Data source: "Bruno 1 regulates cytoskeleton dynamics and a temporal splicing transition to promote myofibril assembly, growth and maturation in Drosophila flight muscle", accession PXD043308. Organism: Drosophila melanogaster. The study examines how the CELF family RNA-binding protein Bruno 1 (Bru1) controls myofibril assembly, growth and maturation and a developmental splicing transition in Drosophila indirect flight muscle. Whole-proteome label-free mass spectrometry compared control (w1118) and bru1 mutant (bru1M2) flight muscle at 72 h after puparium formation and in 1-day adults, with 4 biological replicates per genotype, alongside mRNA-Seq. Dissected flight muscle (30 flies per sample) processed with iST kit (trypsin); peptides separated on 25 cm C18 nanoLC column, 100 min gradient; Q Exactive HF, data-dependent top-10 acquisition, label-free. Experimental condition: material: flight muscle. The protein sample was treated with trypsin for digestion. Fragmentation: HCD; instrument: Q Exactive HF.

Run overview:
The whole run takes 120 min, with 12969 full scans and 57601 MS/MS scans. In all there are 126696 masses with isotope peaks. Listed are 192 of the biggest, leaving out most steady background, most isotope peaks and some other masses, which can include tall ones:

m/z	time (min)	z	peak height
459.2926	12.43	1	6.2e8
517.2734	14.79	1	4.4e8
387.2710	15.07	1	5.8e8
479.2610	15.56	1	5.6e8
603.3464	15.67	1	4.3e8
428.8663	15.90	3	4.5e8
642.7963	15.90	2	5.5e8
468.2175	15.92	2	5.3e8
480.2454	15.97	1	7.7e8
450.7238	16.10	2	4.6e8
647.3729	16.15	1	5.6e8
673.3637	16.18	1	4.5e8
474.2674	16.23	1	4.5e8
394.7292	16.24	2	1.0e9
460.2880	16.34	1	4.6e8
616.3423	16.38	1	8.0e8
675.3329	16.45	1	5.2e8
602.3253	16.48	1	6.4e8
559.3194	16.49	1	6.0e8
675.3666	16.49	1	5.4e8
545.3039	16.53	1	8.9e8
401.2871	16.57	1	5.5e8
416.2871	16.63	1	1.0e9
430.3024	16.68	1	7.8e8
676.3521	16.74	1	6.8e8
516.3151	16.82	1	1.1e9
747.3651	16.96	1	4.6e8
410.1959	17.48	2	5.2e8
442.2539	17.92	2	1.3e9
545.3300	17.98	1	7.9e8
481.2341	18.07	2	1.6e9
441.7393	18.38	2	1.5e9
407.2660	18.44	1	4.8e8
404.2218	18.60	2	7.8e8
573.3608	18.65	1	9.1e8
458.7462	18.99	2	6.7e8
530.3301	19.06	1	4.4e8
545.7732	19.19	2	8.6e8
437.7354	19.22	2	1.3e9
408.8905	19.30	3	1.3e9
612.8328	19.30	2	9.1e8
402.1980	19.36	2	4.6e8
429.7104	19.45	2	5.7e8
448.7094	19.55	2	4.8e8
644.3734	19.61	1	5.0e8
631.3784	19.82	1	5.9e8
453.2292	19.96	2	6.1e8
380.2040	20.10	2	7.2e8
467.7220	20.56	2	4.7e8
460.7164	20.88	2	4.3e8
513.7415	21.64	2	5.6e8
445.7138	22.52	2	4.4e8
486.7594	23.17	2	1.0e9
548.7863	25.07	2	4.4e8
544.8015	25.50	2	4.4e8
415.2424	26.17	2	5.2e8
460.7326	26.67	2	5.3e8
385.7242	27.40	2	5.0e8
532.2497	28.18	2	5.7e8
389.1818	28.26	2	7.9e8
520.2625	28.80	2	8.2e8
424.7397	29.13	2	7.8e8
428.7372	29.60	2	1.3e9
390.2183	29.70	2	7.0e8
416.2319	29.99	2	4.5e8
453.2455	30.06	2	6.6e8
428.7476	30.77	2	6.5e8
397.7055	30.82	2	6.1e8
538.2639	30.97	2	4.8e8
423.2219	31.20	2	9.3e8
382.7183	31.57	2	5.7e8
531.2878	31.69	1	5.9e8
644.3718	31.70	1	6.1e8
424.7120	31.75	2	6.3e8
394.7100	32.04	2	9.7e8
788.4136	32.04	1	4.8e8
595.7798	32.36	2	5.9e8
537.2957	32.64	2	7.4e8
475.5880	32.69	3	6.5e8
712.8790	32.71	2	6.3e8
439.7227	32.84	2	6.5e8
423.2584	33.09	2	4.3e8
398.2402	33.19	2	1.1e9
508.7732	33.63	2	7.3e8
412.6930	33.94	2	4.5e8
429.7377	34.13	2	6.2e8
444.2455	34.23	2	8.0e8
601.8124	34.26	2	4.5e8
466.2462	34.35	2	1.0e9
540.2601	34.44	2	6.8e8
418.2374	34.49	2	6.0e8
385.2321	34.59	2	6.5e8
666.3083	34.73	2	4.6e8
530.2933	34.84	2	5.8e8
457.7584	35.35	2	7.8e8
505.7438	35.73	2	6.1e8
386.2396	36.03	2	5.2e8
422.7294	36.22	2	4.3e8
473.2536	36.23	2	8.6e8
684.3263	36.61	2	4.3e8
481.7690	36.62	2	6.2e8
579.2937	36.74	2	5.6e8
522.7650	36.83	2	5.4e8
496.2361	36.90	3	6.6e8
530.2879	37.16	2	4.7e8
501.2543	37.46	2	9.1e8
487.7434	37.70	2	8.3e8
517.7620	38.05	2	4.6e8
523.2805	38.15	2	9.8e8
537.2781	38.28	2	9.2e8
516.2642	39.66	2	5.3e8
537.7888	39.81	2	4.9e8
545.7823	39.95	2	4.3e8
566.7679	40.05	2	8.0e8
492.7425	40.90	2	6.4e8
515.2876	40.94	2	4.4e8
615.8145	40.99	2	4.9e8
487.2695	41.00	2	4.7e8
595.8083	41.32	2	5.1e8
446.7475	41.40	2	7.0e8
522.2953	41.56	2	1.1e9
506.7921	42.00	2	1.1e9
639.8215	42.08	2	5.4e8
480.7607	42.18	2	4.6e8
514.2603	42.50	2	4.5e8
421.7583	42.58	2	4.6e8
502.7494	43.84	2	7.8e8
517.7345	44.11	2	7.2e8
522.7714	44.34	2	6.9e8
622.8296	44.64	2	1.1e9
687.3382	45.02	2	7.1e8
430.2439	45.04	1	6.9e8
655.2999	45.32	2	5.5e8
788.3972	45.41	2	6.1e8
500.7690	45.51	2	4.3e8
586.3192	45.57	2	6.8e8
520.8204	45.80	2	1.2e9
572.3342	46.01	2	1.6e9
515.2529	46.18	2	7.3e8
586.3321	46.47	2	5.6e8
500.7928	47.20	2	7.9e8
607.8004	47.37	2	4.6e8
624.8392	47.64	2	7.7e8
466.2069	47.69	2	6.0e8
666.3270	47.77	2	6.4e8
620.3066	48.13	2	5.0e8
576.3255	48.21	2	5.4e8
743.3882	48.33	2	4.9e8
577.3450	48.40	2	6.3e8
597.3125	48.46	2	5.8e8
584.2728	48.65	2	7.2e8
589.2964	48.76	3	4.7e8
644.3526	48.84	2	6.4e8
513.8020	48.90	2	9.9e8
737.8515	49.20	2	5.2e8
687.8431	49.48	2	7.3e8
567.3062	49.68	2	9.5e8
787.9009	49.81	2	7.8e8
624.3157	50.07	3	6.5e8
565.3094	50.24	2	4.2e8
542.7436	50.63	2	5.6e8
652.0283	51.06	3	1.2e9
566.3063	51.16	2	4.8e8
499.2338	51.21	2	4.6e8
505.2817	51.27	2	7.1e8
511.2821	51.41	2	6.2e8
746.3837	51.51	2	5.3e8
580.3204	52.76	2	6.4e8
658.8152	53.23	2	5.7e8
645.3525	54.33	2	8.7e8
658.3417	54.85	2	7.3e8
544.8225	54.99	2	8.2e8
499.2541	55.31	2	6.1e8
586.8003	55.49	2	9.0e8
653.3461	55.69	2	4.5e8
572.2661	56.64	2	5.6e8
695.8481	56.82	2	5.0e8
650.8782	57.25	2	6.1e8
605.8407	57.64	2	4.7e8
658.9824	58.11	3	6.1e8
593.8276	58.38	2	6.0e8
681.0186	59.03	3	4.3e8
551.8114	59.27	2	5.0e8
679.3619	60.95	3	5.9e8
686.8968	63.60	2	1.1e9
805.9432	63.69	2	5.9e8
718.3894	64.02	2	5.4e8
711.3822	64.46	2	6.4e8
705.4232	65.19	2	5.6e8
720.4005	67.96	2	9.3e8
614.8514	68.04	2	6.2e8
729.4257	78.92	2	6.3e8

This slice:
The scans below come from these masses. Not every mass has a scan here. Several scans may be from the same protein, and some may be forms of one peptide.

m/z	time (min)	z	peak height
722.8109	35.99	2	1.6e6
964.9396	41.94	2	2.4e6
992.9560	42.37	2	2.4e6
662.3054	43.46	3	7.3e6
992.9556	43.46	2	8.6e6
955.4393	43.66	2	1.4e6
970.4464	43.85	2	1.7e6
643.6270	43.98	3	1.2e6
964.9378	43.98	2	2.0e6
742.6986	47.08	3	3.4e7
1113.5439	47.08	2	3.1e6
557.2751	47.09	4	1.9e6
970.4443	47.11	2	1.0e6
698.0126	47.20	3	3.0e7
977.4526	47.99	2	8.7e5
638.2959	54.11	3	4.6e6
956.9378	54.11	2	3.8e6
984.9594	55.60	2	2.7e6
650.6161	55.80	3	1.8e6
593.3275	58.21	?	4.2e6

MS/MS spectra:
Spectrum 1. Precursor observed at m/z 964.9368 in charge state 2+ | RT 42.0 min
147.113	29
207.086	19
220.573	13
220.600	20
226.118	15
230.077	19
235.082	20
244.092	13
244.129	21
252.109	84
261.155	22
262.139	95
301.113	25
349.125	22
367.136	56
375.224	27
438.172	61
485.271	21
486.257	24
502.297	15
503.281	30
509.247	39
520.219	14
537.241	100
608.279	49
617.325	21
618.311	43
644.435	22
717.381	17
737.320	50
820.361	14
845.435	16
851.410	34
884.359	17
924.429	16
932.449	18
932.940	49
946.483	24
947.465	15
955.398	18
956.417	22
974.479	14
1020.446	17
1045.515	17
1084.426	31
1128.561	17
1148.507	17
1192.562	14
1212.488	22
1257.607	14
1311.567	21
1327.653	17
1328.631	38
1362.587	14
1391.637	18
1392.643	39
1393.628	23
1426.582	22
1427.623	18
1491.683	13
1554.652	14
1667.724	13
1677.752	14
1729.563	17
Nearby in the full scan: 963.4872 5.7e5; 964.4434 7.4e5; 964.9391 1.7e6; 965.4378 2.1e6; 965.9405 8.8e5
Suggested sequence: HNDAVAEM[Oxidation]AEQVDQLN[Deamidated]K
Confidence in the match: firm
Competing matches: none in contention
Peak annotations:
147.11 → y1
262.14 → y2
375.22 → y3
503.28 → y4
618.31 → y5
717.38 → y6
845.44 → y7
974.48 → y8
1045.52 → y9
1192.56 → y10
1392.64 → y12
1491.68 → y13
1677.75 → y15
252.11 → b2
367.14 → b3
438.17 → b4
537.24 → b5
608.28 → b6
737.32 → b7
884.36 → b8
955.40 → b9
1084.43 → b10
1212.49 → b11
1311.57 → b12
1426.58 → b13
1554.65 → b14
1667.72 → b15
244.13 → y2-H2O
485.27 → y4-H2O
486.26 → y4-NH3
1328.63 → y12-CH4SO
235.08 → b2-NH3
349.13 → b3-H2O
520.22 → b5-NH3
820.36 → b8-CH4SO
1362.59 → b13-CH4SO
509.25 → a5
932.94 → parent-CH4SO++
956.42 → parent-NH3++
230.08 → ND internal
244.09 → DQ internal
301.11 → NDA internal

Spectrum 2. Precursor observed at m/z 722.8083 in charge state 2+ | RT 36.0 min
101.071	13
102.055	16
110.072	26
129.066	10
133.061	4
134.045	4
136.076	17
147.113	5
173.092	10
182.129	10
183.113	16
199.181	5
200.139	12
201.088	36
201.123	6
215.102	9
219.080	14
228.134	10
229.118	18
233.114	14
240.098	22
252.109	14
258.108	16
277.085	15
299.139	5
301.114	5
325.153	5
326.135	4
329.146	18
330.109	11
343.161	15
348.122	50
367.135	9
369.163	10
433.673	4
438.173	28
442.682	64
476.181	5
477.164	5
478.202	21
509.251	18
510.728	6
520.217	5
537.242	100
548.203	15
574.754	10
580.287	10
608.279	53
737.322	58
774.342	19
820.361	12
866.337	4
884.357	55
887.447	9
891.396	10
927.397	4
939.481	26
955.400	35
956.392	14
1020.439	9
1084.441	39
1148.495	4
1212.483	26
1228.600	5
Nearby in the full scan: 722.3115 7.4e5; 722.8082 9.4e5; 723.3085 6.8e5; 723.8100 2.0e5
Compared with scan 1, this peptide measures about 484.26 Da lighter. Shared peaks include that scan's b3, b4, b5, b6, b7, b8, b9 and b10.
Suggested sequence: HNDAVAEM[Oxidation]AEQVD
Confidence in the match: firm
Competing matches: none in contention
Peak annotations:
134.05 → y1
233.11 → y2
252.11 → b2
367.14 → b3
438.17 → b4
537.24 → b5
608.28 → b6
737.32 → b7
369.16 → b7++
884.36 → b8
442.68 → b8++
955.40 → b9
478.20 → b9++
1084.44 → b10
215.10 → y2-H2O
343.16 → y3-H2O
520.22 → b5-NH3
820.36 → b8-CH4SO
433.67 → b8-H2O++
891.40 → b9-CH4SO
1020.44 → b10-CH4SO
1148.50 → b11-CH4SO
580.29 → a6
927.40 → a9
173.09 → AE-CO internal
200.14 → QV-CO internal
201.09 → AE internal
219.08 → M[Oxidation]A internal
228.13 → QV internal
240.10 → EQ-H2O internal
258.11 → EQ internal
277.09 → EM[Oxidation] internal
301.11 → NDA internal
329.15 → AEQ internal
330.11 → AEM[Oxidation]-H2O internal
348.12 → AEM[Oxidation] internal
476.18 → M[Oxidation]AEQ internal
477.16 → EM[Oxidation]AE internal
101.07 → Imm-Q
102.06 → Imm-E
110.07 → Imm-H

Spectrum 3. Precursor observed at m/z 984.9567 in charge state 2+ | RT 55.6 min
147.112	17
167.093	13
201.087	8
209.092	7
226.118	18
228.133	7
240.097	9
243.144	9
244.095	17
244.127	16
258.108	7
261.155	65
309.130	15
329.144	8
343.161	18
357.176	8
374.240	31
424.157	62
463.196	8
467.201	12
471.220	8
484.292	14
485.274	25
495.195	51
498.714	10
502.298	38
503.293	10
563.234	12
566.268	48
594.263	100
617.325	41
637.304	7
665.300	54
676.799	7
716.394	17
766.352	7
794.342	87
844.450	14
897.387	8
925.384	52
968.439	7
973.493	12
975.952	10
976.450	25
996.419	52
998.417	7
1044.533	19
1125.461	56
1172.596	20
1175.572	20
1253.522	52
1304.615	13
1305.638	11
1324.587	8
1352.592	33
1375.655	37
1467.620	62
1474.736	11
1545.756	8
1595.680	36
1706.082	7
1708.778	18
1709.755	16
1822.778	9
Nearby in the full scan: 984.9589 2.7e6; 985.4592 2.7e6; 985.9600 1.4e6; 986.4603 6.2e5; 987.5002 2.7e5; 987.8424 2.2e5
Suggested sequence: H[Carbamidomethyl]NDAVAEMAEQVDQLNK
Confidence in the match: tentative
Competing matches: [Carbamidomethyl]-HNDAVAEMAEQVDQLNK [speculative]
The site of the modification is ambiguous.
Peak annotations (best match):
147.11 → y1
261.16 → y2
374.24 → y3
502.30 → y4
617.33 → y5
716.39 → y6
844.45 → y7
973.49 → y8
1044.53 → y9
1175.57 → y10
1304.62 → y11
1375.66 → y12
1545.76 → y14
309.13 → b2
424.16 → b3
495.20 → b4
594.26 → b5
665.30 → b6
794.34 → b7
925.38 → b8
463.20 → b8++
996.42 → b9
498.71 → b9++
1125.46 → b10
563.23 → b10++
1253.52 → b11
1352.59 → b12
676.80 → b12++
1467.62 → b13
1595.68 → b14
243.14 → y2-H2O
244.13 → y2-NH3
485.27 → y4-NH3
167.09 → a1
467.20 → a4
566.27 → a5
637.30 → a6
766.35 → a7
897.39 → a8
1324.59 → a12
975.95 → parent-H2O++
976.45 → parent-NH3++
201.09 → AE internal
228.13 → QV internal
240.10 → EQ-H2O internal
244.10 → DQ internal
258.11 → EQ internal
329.14 → AEQ internal
343.16 → QVD internal
357.18 → EQV internal
471.22 → QVDQ internal

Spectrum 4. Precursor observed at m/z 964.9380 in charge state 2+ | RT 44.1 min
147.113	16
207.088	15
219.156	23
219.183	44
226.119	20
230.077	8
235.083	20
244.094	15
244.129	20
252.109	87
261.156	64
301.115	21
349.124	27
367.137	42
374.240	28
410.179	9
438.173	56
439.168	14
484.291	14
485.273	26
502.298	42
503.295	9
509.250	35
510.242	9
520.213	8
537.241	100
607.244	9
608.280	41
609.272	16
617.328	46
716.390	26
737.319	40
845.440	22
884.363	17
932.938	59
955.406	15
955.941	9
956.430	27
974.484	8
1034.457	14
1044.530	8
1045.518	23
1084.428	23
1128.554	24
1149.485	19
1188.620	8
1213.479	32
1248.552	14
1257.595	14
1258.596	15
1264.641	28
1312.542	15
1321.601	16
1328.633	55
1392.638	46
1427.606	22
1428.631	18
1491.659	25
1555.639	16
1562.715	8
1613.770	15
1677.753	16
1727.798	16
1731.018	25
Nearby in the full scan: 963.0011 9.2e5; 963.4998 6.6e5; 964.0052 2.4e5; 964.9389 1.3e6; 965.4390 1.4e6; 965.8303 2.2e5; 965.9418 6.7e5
The same precursor as scan 1, but 2 min later. A modification may sit on another residue here, which would move the fragments between the two sites. Recurring here: scan 1's b9, b10, y1, y7, y8, y9, y12 and y15.
Suggested sequence: HNDAVAEM[Oxidation]AEQ[Deamidated]VDQLNK
Confidence in the match: firm
Competing matches: none in contention
Peak annotations:
147.11 → y1
261.16 → y2
374.24 → y3
502.30 → y4
617.33 → y5
716.39 → y6
845.44 → y7
974.48 → y8
1045.52 → y9
1321.60 → y11
1392.64 → y12
1562.72 → y14
1677.75 → y15
252.11 → b2
367.14 → b3
438.17 → b4
537.24 → b5
608.28 → b6
737.32 → b7
884.36 → b8
955.41 → b9
1084.43 → b10
1213.48 → b11
607.24 → b11++
1312.54 → b12
1555.64 → b14
244.13 → y2-NH3
484.29 → y4-H2O
485.27 → y4-NH3
1128.55 → y10-CH4SO
1257.60 → y11-CH4SO
1328.63 → y12-CH4SO
1613.77 → y15-CH4SO
235.08 → b2-NH3
349.12 → b3-H2O
520.21 → b5-NH3
1149.49 → b11-CH4SO
1248.55 → b12-CH4SO
410.18 → a4
509.25 → a5
932.94 → parent-CH4SO++
955.94 → parent-H2O++
956.43 → parent-NH3++
230.08 → ND internal
244.09 → DQ internal
301.12 → NDA internal
1258.60 → y11-CH4SO isotope

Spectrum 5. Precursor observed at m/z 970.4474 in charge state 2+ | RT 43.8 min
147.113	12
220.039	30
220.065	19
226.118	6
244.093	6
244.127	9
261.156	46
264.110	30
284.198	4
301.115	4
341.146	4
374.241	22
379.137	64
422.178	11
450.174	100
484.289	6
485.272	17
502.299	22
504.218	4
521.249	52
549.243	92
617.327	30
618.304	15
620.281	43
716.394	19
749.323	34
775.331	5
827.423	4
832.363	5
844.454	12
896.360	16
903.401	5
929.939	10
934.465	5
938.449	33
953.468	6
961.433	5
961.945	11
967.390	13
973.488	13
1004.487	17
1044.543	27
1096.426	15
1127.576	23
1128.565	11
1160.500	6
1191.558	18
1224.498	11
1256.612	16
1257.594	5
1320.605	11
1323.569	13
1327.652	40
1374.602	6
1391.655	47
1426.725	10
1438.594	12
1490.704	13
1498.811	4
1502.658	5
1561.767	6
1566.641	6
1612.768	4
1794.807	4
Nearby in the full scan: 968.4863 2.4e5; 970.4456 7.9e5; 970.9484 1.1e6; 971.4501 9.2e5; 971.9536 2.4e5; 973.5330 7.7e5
Relative to scan 4, the neutral mass is about 11.02 Da heavier. Shared peaks include scan 4's y1, y2, y3, y4, y5 and y6. Shifted by that mass: scan 4's b11 to 1224.50, b12 to 1323.57, b14 to 1566.64.
Suggested sequence: [Formyl]-HNDAVAEMAEQVDQLNK
Confidence in the match: tentative
Competing matches: none in contention
Peak annotations:
147.11 → y1
261.16 → y2
374.24 → y3
502.30 → y4
617.33 → y5
716.39 → y6
844.45 → y7
973.49 → y8
1044.54 → y9
896.36 → b8
967.39 → b9
1096.43 → b10
1224.50 → b11
1323.57 → b12
1438.59 → b13
1566.64 → b14
244.13 → y2-NH3
484.29 → y4-H2O
485.27 → y4-NH3
827.42 → y7-NH3
961.43 → parent-H2O++
961.95 → parent-NH3++
301.12 → NDA internal

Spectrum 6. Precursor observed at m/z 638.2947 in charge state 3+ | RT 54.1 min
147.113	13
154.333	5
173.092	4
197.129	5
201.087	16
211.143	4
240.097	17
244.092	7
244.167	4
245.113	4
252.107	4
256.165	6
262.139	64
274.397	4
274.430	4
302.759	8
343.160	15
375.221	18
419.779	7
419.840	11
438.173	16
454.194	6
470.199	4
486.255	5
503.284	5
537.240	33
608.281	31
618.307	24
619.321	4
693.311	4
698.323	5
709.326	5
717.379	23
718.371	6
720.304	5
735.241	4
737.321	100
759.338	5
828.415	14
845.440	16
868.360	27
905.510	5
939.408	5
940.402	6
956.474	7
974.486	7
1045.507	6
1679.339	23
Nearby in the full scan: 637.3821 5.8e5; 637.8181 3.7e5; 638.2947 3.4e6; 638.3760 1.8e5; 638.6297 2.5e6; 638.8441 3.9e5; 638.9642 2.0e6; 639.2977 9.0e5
Relative to scan 1, the neutral mass is about 16.00 Da lighter. Recurring here: scan 1's y2, y3, y4, y5, y6, y7, y8 and y9. Moved by the same mass: that scan's b8 to 868.36, b9 to 939.41.
Suggested sequence: HNDAVAEMAEQVDQLN[Deamidated]K
Confidence in the match: firm
Competing matches: none in contention
Peak annotations:
147.11 → y1
262.14 → y2
375.22 → y3
503.28 → y4
618.31 → y5
717.38 → y6
845.44 → y7
974.49 → y8
1045.51 → y9
252.11 → b2
438.17 → b4
537.24 → b5
608.28 → b6
737.32 → b7
868.36 → b8
939.41 → b9
470.20 → b9++
245.11 → y2-NH3
486.26 → y4-NH3
828.42 → y7-NH3
956.47 → y8-H2O
720.30 → b7-NH3
709.33 → a7
173.09 → AE-CO internal
201.09 → AE internal
244.09 → DQ internal
343.16 → QVD internal

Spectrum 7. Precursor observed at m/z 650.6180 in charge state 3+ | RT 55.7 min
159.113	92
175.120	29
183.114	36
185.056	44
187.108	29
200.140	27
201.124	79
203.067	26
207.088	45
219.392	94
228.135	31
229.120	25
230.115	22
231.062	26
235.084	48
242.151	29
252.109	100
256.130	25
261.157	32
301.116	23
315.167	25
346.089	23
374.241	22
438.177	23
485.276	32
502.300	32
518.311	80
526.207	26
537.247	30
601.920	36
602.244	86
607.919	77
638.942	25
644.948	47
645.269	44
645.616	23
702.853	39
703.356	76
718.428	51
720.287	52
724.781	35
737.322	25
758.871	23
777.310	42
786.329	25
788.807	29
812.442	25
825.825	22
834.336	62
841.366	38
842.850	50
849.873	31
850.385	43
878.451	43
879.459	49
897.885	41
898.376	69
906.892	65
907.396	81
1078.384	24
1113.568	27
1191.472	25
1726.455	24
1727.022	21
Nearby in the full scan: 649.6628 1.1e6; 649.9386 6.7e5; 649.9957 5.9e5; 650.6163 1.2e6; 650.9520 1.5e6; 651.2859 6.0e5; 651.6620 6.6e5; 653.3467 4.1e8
Relative to scan 6, the neutral mass is about 36.97 Da heavier. The peaks in common include that scan's b2, b4, b5 and b7.
Suggested sequence: HNDAVAEMAEQVDQLNK and a calcium ion in place of two protons (+37.947 Da), position not fixed by the fragments
Confidence in the match: good
Competing matches: none in contention
Peak annotations:
261.16 → y2
374.24 → y3
502.30 → y4
849.87 → y15++
906.89 → y16++
252.11 → b2
438.18 → b4
537.25 → b5
737.32 → b7
724.78 → b13++
788.81 → b14++
485.28 → y4-NH3
841.37 → y15-NH3++
897.89 → y16-H2O++
898.38 → y16-NH3++
235.08 → b2-NH3
644.95 → parent-NH3+++
242.15 → AVA internal
301.12 → NDA internal
907.40 → y16++ isotope

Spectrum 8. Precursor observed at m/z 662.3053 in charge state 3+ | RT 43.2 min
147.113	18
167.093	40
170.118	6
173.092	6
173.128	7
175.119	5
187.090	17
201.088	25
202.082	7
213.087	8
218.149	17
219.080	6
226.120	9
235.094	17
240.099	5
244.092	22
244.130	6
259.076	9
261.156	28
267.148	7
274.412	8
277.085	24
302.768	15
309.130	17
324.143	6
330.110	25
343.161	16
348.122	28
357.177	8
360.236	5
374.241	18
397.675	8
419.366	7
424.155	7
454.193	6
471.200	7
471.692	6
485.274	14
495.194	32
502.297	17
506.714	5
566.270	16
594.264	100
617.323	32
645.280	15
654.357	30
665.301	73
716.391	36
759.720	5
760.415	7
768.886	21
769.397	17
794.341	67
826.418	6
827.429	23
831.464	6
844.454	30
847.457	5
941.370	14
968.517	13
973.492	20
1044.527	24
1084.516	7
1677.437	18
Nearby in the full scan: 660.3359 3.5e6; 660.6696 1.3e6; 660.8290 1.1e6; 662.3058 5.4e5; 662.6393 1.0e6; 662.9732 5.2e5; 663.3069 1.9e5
Compared with scan 4, the neutral mass is about 56.03 Da heavier. Recurring here: that scan's y1, y2, y3, y4, y5 and y6.
Suggested sequence: H[Carbamidomethyl]NDAVAEM[Oxidation]AEQVDQLNK
Confidence in the match: tentative
Competing matches: [Carbamidomethyl]-HNDAVAEM[Oxidation]AEQVDQLNK [speculative]
The site of the modification is ambiguous.
Peak annotations (best match):
147.11 → y1
261.16 → y2
374.24 → y3
502.30 → y4
617.32 → y5
716.39 → y6
844.45 → y7
973.49 → y8
1044.53 → y9
309.13 → b2
424.16 → b3
495.19 → b4
594.26 → b5
665.30 → b6
794.34 → b7
397.68 → b7++
941.37 → b8
471.20 → b8++
506.71 → b9++
244.13 → y2-NH3
485.27 → y4-NH3
827.43 → y7-NH3
324.14 → b6-H2O++
167.09 → a1
566.27 → a5
173.09 → AE-CO internal
201.09 → AE internal
219.08 → M[Oxidation]A internal
244.09 → DQ internal
259.08 → EM[Oxidation]-H2O internal
277.09 → EM[Oxidation] internal
330.11 → AEM[Oxidation]-H2O internal
343.16 → QVD internal
348.12 → AEM[Oxidation] internal
357.18 → EQV internal

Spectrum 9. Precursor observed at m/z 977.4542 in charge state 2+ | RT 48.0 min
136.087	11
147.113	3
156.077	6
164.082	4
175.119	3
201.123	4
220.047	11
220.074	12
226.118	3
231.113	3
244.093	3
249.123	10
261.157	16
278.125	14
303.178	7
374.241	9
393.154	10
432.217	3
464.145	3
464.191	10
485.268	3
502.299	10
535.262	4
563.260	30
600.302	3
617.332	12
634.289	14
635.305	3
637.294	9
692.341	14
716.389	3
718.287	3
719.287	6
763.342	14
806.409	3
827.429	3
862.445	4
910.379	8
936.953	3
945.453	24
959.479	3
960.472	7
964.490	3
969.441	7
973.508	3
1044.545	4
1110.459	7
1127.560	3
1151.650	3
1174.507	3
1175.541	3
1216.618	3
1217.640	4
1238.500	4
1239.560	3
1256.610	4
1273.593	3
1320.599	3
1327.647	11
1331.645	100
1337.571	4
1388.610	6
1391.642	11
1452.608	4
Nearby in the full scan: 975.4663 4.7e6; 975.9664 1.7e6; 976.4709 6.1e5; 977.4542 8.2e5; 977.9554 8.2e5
Relative to scan 4, the neutral mass is about 25.03 Da heavier. Shared peaks include that scan's y1, y2, y3, y4, y5 and y6. Shifted by that mass: that scan's b11 to 1238.50, b12 to 1337.57.
Suggested sequence: [Delta:H(2)C(2)]-HNDAVAEM[Oxidation]AEQVDQLNK
Confidence in the match: good
Competing matches: none in contention
Peak annotations:
147.11 → y1
261.16 → y2
374.24 → y3
502.30 → y4
617.33 → y5
716.39 → y6
973.51 → y8
1044.55 → y9
1320.60 → y11
1391.64 → y12
164.08 → b1
278.13 → b2
393.15 → b3
464.19 → b4
563.26 → b5
634.29 → b6
763.34 → b7
910.38 → b8
1110.46 → b10
1238.50 → b11
1337.57 → b12
1452.61 → b13
485.27 → y4-NH3
600.30 → y5-NH3
827.43 → y7-NH3
1256.61 → y11-CH4SO
1327.65 → y12-CH4SO
1388.61 → b13-CH4SO
718.29 → b13-NH3++
136.09 → a1
535.26 → a5
945.45 → parent-CH4SO++
244.09 → DQ internal

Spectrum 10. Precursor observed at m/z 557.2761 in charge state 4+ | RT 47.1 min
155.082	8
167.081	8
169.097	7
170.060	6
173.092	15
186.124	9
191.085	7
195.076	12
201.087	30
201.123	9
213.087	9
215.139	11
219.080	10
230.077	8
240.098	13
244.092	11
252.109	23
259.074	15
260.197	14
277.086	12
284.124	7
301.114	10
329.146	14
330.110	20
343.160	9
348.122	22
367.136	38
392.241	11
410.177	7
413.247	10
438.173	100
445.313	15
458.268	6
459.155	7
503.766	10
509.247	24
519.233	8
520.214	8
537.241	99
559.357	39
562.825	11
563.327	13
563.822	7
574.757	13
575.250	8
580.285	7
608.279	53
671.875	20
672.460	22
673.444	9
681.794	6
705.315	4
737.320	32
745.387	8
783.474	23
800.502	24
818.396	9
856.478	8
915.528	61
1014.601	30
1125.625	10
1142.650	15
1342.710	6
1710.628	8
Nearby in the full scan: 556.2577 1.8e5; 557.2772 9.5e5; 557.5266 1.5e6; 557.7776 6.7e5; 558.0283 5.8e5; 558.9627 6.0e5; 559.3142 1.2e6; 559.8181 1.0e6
Relative to scan 2, this peptide measures about 781.47 Da heavier. The peaks in common include that scan's b2, b3, b4, b5, b6 and b7. Shifted by that mass: that scan's y1 to 915.53 (y7 here), y2 to 1014.60 (y8 here).
Suggested sequence: HNDAVAEM[Oxidation]AEQVDQLNK[Carbamidomethyl]LK
Confidence in the match: good
Competing matches: none in contention
Peak annotations:
260.20 → y2
445.31 → y3
559.36 → y4
800.50 → y6
915.53 → y7
458.27 → y7++
1014.60 → y8
1142.65 → y9
671.88 → y11++
745.39 → y12++
252.11 → b2
367.14 → b3
438.17 → b4
537.24 → b5
608.28 → b6
737.32 → b7
783.47 → y6-NH3
392.24 → y6-NH3++
1125.63 → y9-NH3
562.83 → y9-H2O++
519.23 → b5-H2O
520.21 → b5-NH3
410.18 → a4
509.25 → a5
580.29 → a6
173.09 → AE-CO internal
191.09 → M[Oxidation]A-CO internal
201.09 → AE internal
219.08 → M[Oxidation]A internal
230.08 → ND internal
244.09 → DQ internal
259.07 → EM[Oxidation]-H2O internal
277.09 → EM[Oxidation] internal
301.11 → NDA internal
329.15 → AEQ internal
330.11 → AEM[Oxidation]-H2O internal
343.16 → QVD internal
348.12 → AEM[Oxidation] internal
413.25 → LNK[Carbamidomethyl] internal
563.33 → y9-H2O++ isotope

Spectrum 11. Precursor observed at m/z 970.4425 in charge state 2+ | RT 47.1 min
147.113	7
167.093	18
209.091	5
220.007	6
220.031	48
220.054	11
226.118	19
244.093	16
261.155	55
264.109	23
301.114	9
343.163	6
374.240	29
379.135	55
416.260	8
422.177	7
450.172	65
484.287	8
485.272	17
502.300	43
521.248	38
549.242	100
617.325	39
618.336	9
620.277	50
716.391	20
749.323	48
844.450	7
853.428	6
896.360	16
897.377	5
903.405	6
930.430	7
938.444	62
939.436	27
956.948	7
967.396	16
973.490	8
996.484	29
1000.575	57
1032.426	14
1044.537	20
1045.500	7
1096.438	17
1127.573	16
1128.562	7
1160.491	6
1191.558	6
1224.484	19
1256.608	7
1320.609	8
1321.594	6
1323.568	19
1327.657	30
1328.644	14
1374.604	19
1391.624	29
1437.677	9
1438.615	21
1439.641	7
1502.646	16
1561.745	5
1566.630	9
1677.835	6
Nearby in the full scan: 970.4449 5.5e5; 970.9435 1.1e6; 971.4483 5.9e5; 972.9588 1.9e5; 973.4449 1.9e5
Suggested sequence: [Formyl]-HNDAVAEMAEQVDQLNK
Confidence in the match: tentative
Competing matches: none in contention
Peak annotations:
147.11 → y1
261.16 → y2
374.24 → y3
502.30 → y4
617.33 → y5
716.39 → y6
844.45 → y7
973.49 → y8
1044.54 → y9
896.36 → b8
967.40 → b9
1096.44 → b10
1224.48 → b11
1323.57 → b12
1438.62 → b13
1566.63 → b14
897.38 → b16++
484.29 → y4-H2O
485.27 → y4-NH3
301.11 → NDA internal
343.16 → QVD internal

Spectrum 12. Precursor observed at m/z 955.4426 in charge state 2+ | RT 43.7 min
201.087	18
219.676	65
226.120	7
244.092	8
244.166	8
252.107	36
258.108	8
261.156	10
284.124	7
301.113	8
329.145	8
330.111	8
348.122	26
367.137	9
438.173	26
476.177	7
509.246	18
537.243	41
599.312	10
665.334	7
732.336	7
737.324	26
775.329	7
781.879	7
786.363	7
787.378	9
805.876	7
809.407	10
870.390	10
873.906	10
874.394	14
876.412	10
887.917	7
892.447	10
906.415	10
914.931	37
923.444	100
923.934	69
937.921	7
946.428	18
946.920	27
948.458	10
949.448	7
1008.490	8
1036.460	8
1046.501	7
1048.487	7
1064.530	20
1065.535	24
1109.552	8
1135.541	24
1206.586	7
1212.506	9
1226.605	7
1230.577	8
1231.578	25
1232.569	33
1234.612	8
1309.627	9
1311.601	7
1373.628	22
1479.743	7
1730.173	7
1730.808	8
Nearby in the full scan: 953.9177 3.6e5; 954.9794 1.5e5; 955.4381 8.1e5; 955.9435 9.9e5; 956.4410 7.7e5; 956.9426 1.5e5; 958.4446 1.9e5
Relative to scan 1, this peptide measures about 18.99 Da lighter. Recurring here: scan 1's b2, b3, b4, b5, b7 and b11. Shifted by that mass: scan 1's y5 to 599.31, y12 to 1373.63.
Suggested sequence: HNDAVAEM[Oxidation]AEQVD[Dehydrated]QLNK
Confidence in the match: fair
Competing matches: none in contention
Peak annotations:
261.16 → y2
599.31 → y5
1373.63 → y12
252.11 → b2
367.14 → b3
438.17 → b4
537.24 → b5
737.32 → b7
1212.51 → b11
809.41 → y7-NH3
1479.74 → y14-CH4SO
509.25 → a5
923.44 → parent-CH4SO++
946.43 → parent-H2O++
946.92 → parent-NH3++
301.11 → NDA internal
329.15 → AEQ internal
330.11 → AEM[Oxidation]-H2O internal
348.12 → AEM[Oxidation] internal

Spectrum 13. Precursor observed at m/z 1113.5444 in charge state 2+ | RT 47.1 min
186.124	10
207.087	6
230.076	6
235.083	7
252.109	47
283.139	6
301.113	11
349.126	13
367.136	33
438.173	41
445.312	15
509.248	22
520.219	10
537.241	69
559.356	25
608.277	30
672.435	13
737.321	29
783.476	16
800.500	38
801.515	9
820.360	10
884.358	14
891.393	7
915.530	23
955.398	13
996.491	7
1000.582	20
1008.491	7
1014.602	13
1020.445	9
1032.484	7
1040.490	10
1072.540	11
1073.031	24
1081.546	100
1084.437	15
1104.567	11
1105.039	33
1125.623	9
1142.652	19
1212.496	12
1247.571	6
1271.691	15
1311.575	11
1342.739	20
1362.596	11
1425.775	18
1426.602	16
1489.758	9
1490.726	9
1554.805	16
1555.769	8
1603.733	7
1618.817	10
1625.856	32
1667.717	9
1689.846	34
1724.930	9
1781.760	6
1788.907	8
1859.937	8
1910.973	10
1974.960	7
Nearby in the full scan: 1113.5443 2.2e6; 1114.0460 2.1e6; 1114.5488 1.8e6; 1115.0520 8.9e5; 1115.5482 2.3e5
The same neutral mass as scan 10, in a different charge state and at about the same time. The peaks in common include scan 10's b6, b7, y3, y4, y6, y7, y8 and y9.
Suggested sequence: HNDAVAEM[Oxidation]AEQVDQLNK[Carbamidomethyl]LK
Confidence in the match: fair
Competing matches: none in contention
Peak annotations:
445.31 → y3
559.36 → y4
672.44 → y5
800.50 → y6
915.53 → y7
1014.60 → y8
1142.65 → y9
1271.69 → y10
1342.74 → y11
1489.76 → y12
1618.82 → y13
1689.85 → y14
1788.91 → y15
1859.94 → y16
1974.96 → y17
252.11 → b2
367.14 → b3
438.17 → b4
537.24 → b5
608.28 → b6
737.32 → b7
884.36 → b8
955.40 → b9
1084.44 → b10
1212.50 → b11
1311.58 → b12
1426.60 → b13
1667.72 → b15
1781.76 → b16
891.39 → b16++
1040.49 → b18++
783.48 → y6-NH3
1125.62 → y9-NH3
1425.78 → y12-CH4SO
1554.81 → y13-CH4SO
1625.86 → y14-CH4SO
1910.97 → y17-CH4SO
235.08 → b2-NH3
349.13 → b3-H2O
520.22 → b5-NH3
820.36 → b8-CH4SO
1020.45 → b10-CH4SO
1247.57 → b12-CH4SO
1362.60 → b13-CH4SO
1603.73 → b15-CH4SO
509.25 → a5
1081.55 → parent-CH4SO++
1105.04 → parent-NH3++
230.08 → ND internal
301.11 → NDA internal

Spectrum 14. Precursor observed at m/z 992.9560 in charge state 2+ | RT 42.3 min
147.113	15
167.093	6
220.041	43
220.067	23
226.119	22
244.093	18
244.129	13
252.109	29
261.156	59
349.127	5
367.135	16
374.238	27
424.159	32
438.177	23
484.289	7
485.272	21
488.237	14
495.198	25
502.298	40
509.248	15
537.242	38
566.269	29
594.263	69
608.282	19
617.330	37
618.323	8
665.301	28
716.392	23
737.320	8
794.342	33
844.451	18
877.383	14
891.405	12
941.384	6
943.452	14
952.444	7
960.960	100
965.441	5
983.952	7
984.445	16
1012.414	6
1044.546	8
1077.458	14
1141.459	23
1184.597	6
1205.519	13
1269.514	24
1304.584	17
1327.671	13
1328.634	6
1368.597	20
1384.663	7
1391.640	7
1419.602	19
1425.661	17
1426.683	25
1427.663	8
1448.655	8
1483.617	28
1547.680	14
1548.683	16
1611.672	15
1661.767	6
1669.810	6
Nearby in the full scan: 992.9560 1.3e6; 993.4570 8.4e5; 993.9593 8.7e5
Suggested sequence: HNDAVAE[Carbamidomethyl]M[Oxidation]AEQVDQLNK
Confidence in the match: tentative
Competing matches: HND[Carbamidomethyl]AVAEM[Oxidation]AEQVDQLNK [speculative]
The site of the modification is ambiguous.
Peak annotations (best match):
147.11 → y1
261.16 → y2
374.24 → y3
502.30 → y4
617.33 → y5
716.39 → y6
844.45 → y7
1044.55 → y9
1448.66 → y12
252.11 → b2
367.14 → b3
438.18 → b4
537.24 → b5
608.28 → b6
794.34 → b7
941.38 → b8
1012.41 → b9
1141.46 → b10
1269.51 → b11
1368.60 → b12
1483.62 → b13
1611.67 → b14
244.13 → y2-NH3
484.29 → y4-H2O
485.27 → y4-NH3
1384.66 → y12-CH4SO
1669.81 → y15-CH4SO
349.13 → b3-H2O
877.38 → b8-CH4SO
1077.46 → b10-CH4SO
1205.52 → b11-CH4SO
1304.58 → b12-CH4SO
1547.68 → b14-CH4SO
509.25 → a5
960.96 → parent-CH4SO++
983.95 → parent-H2O++
984.45 → parent-NH3++
244.09 → DQ internal
1548.68 → b14-CH4SO isotope

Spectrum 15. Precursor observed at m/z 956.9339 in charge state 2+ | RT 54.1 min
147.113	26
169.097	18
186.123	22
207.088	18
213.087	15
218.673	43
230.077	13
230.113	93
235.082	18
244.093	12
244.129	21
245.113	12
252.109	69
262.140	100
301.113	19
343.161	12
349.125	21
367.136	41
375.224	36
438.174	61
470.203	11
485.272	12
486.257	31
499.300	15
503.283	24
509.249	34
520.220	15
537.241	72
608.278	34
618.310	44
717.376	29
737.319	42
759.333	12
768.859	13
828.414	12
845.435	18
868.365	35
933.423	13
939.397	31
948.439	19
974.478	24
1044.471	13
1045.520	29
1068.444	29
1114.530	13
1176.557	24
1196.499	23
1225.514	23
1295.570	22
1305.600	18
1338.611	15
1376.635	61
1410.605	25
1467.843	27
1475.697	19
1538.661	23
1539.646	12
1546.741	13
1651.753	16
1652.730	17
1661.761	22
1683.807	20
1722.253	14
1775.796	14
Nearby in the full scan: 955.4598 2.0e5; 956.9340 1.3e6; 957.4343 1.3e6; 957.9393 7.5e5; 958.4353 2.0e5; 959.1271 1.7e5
Same neutral mass as scan 6, in a different charge state and at about the same time. The peaks in common include scan 6's y2, y3, y4, y5, y6, y7, y8 and y9.
Suggested sequence: HNDAVAEMAEQVDQLN[Deamidated]K
Confidence in the match: firm
Competing matches: none in contention
Peak annotations:
147.11 → y1
262.14 → y2
375.22 → y3
503.28 → y4
618.31 → y5
717.38 → y6
845.44 → y7
974.48 → y8
1045.52 → y9
1176.56 → y10
1305.60 → y11
1376.64 → y12
1475.70 → y13
1546.74 → y14
1661.76 → y15
252.11 → b2
367.14 → b3
438.17 → b4
537.24 → b5
608.28 → b6
737.32 → b7
868.37 → b8
939.40 → b9
470.20 → b9++
1068.44 → b10
1196.50 → b11
1295.57 → b12
1410.61 → b13
1538.66 → b14
244.13 → y2-H2O
245.11 → y2-NH3
485.27 → y4-H2O
486.26 → y4-NH3
828.41 → y7-NH3
235.08 → b2-NH3
349.13 → b3-H2O
520.22 → b5-NH3
509.25 → a5
230.08 → ND internal
244.09 → DQ internal
301.11 → NDA internal
343.16 → QVD internal

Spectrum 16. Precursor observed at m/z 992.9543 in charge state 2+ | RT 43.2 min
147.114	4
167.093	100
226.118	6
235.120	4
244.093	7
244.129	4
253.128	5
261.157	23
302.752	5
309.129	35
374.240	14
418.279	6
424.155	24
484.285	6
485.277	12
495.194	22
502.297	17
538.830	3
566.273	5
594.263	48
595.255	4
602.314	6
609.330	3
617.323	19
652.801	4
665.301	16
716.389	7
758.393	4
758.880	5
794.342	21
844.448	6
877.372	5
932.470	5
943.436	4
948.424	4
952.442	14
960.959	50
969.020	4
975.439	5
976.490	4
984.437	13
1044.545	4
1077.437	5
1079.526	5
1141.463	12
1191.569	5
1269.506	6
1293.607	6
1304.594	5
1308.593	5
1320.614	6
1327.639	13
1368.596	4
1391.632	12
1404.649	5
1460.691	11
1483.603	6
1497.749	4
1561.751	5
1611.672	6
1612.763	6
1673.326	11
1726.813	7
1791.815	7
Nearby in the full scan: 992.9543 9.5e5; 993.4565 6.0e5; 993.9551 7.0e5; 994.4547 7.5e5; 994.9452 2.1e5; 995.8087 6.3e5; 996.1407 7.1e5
Suggested sequence: H[Carbamidomethyl]NDAVAEM[Oxidation]AEQVDQLNK
Confidence in the match: tentative
Competing matches: [Carbamidomethyl]-HNDAVAEM[Oxidation]AEQVDQLNK [speculative]
The site of the modification is ambiguous.
Peak annotations (best match):
147.11 → y1
261.16 → y2
374.24 → y3
502.30 → y4
617.32 → y5
716.39 → y6
844.45 → y7
1044.55 → y9
1191.57 → y10
1320.61 → y11
1391.63 → y12
1561.75 → y14
309.13 → b2
424.16 → b3
495.19 → b4
594.26 → b5
665.30 → b6
794.34 → b7
1141.46 → b10
1269.51 → b11
1368.60 → b12
1483.60 → b13
1611.67 → b14
244.13 → y2-NH3
484.29 → y4-H2O
485.28 → y4-NH3
1327.64 → y12-CH4SO
1497.75 → y14-CH4SO
1726.81 → y16-CH4SO
167.09 → a1
960.96 → parent-CH4SO++
984.44 → parent-NH3++
244.09 → DQ internal

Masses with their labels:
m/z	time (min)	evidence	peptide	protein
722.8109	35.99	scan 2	HNDAVAEM[Oxidation]AEQVD	Mhc
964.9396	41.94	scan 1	HNDAVAEM[Oxidation]AEQVDQLN[Deamidated]K	Mhc
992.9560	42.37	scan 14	HNDAVAE[Carbamidomethyl]M[Oxidation]AEQVDQLNK (only a guess)	Mhc, if the peptide is right
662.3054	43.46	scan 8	H[Carbamidomethyl]NDAVAEM[Oxidation]AEQVDQLNK (uncertain)	Mhc, if the peptide is right
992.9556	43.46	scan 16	H[Carbamidomethyl]NDAVAEM[Oxidation]AEQVDQLNK (only a guess)	Mhc, if the peptide is right
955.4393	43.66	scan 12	HNDAVAEM[Oxidation]AEQVD[Dehydrated]QLNK (uncertain)	Mhc, if the peptide is right
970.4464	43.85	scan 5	[Formyl]-HNDAVAEMAEQVDQLNK (uncertain)	Mhc, if the peptide is right
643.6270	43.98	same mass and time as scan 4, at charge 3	HNDAVAEM[Oxidation]AEQ[Deamidated]VDQLNK	Mhc
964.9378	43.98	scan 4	HNDAVAEM[Oxidation]AEQ[Deamidated]VDQLNK	Mhc
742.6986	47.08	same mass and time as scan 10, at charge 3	HNDAVAEM[Oxidation]AEQVDQLNK[Carbamidomethyl]LK	Mhc
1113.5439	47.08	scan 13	HNDAVAEM[Oxidation]AEQVDQLNK[Carbamidomethyl]LK (uncertain)	Mhc, if the peptide is right
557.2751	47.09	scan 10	HNDAVAEM[Oxidation]AEQVDQLNK[Carbamidomethyl]LK	Mhc
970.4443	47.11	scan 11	[Formyl]-HNDAVAEMAEQVDQLNK (only a guess)	Mhc, if the peptide is right
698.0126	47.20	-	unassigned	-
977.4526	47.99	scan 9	[Delta:H(2)C(2)]-HNDAVAEM[Oxidation]AEQVDQLNK	Mhc
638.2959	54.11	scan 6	HNDAVAEMAEQVDQLN[Deamidated]K	Mhc
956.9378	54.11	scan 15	HNDAVAEMAEQVDQLN[Deamidated]K	Mhc
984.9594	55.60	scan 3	H[Carbamidomethyl]NDAVAEMAEQVDQLNK (uncertain)	Mhc, if the peptide is right
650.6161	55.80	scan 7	HNDAVAEMAEQVDQLNK and a calcium ion in place of two protons (+37.947 Da), position not fixed by the fragments	Mhc
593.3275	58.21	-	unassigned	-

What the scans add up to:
- Scans 1, 2, 4, 6, 7, 9, 10 and 15: 3 peptides of Myosin heavy chain, muscle (Mhc, P05661). These scans cover residues 1195-1213 of its 1962 residues. Scans 3, 5, 8, 11, 12, 13, 14 and 16 may belong here too.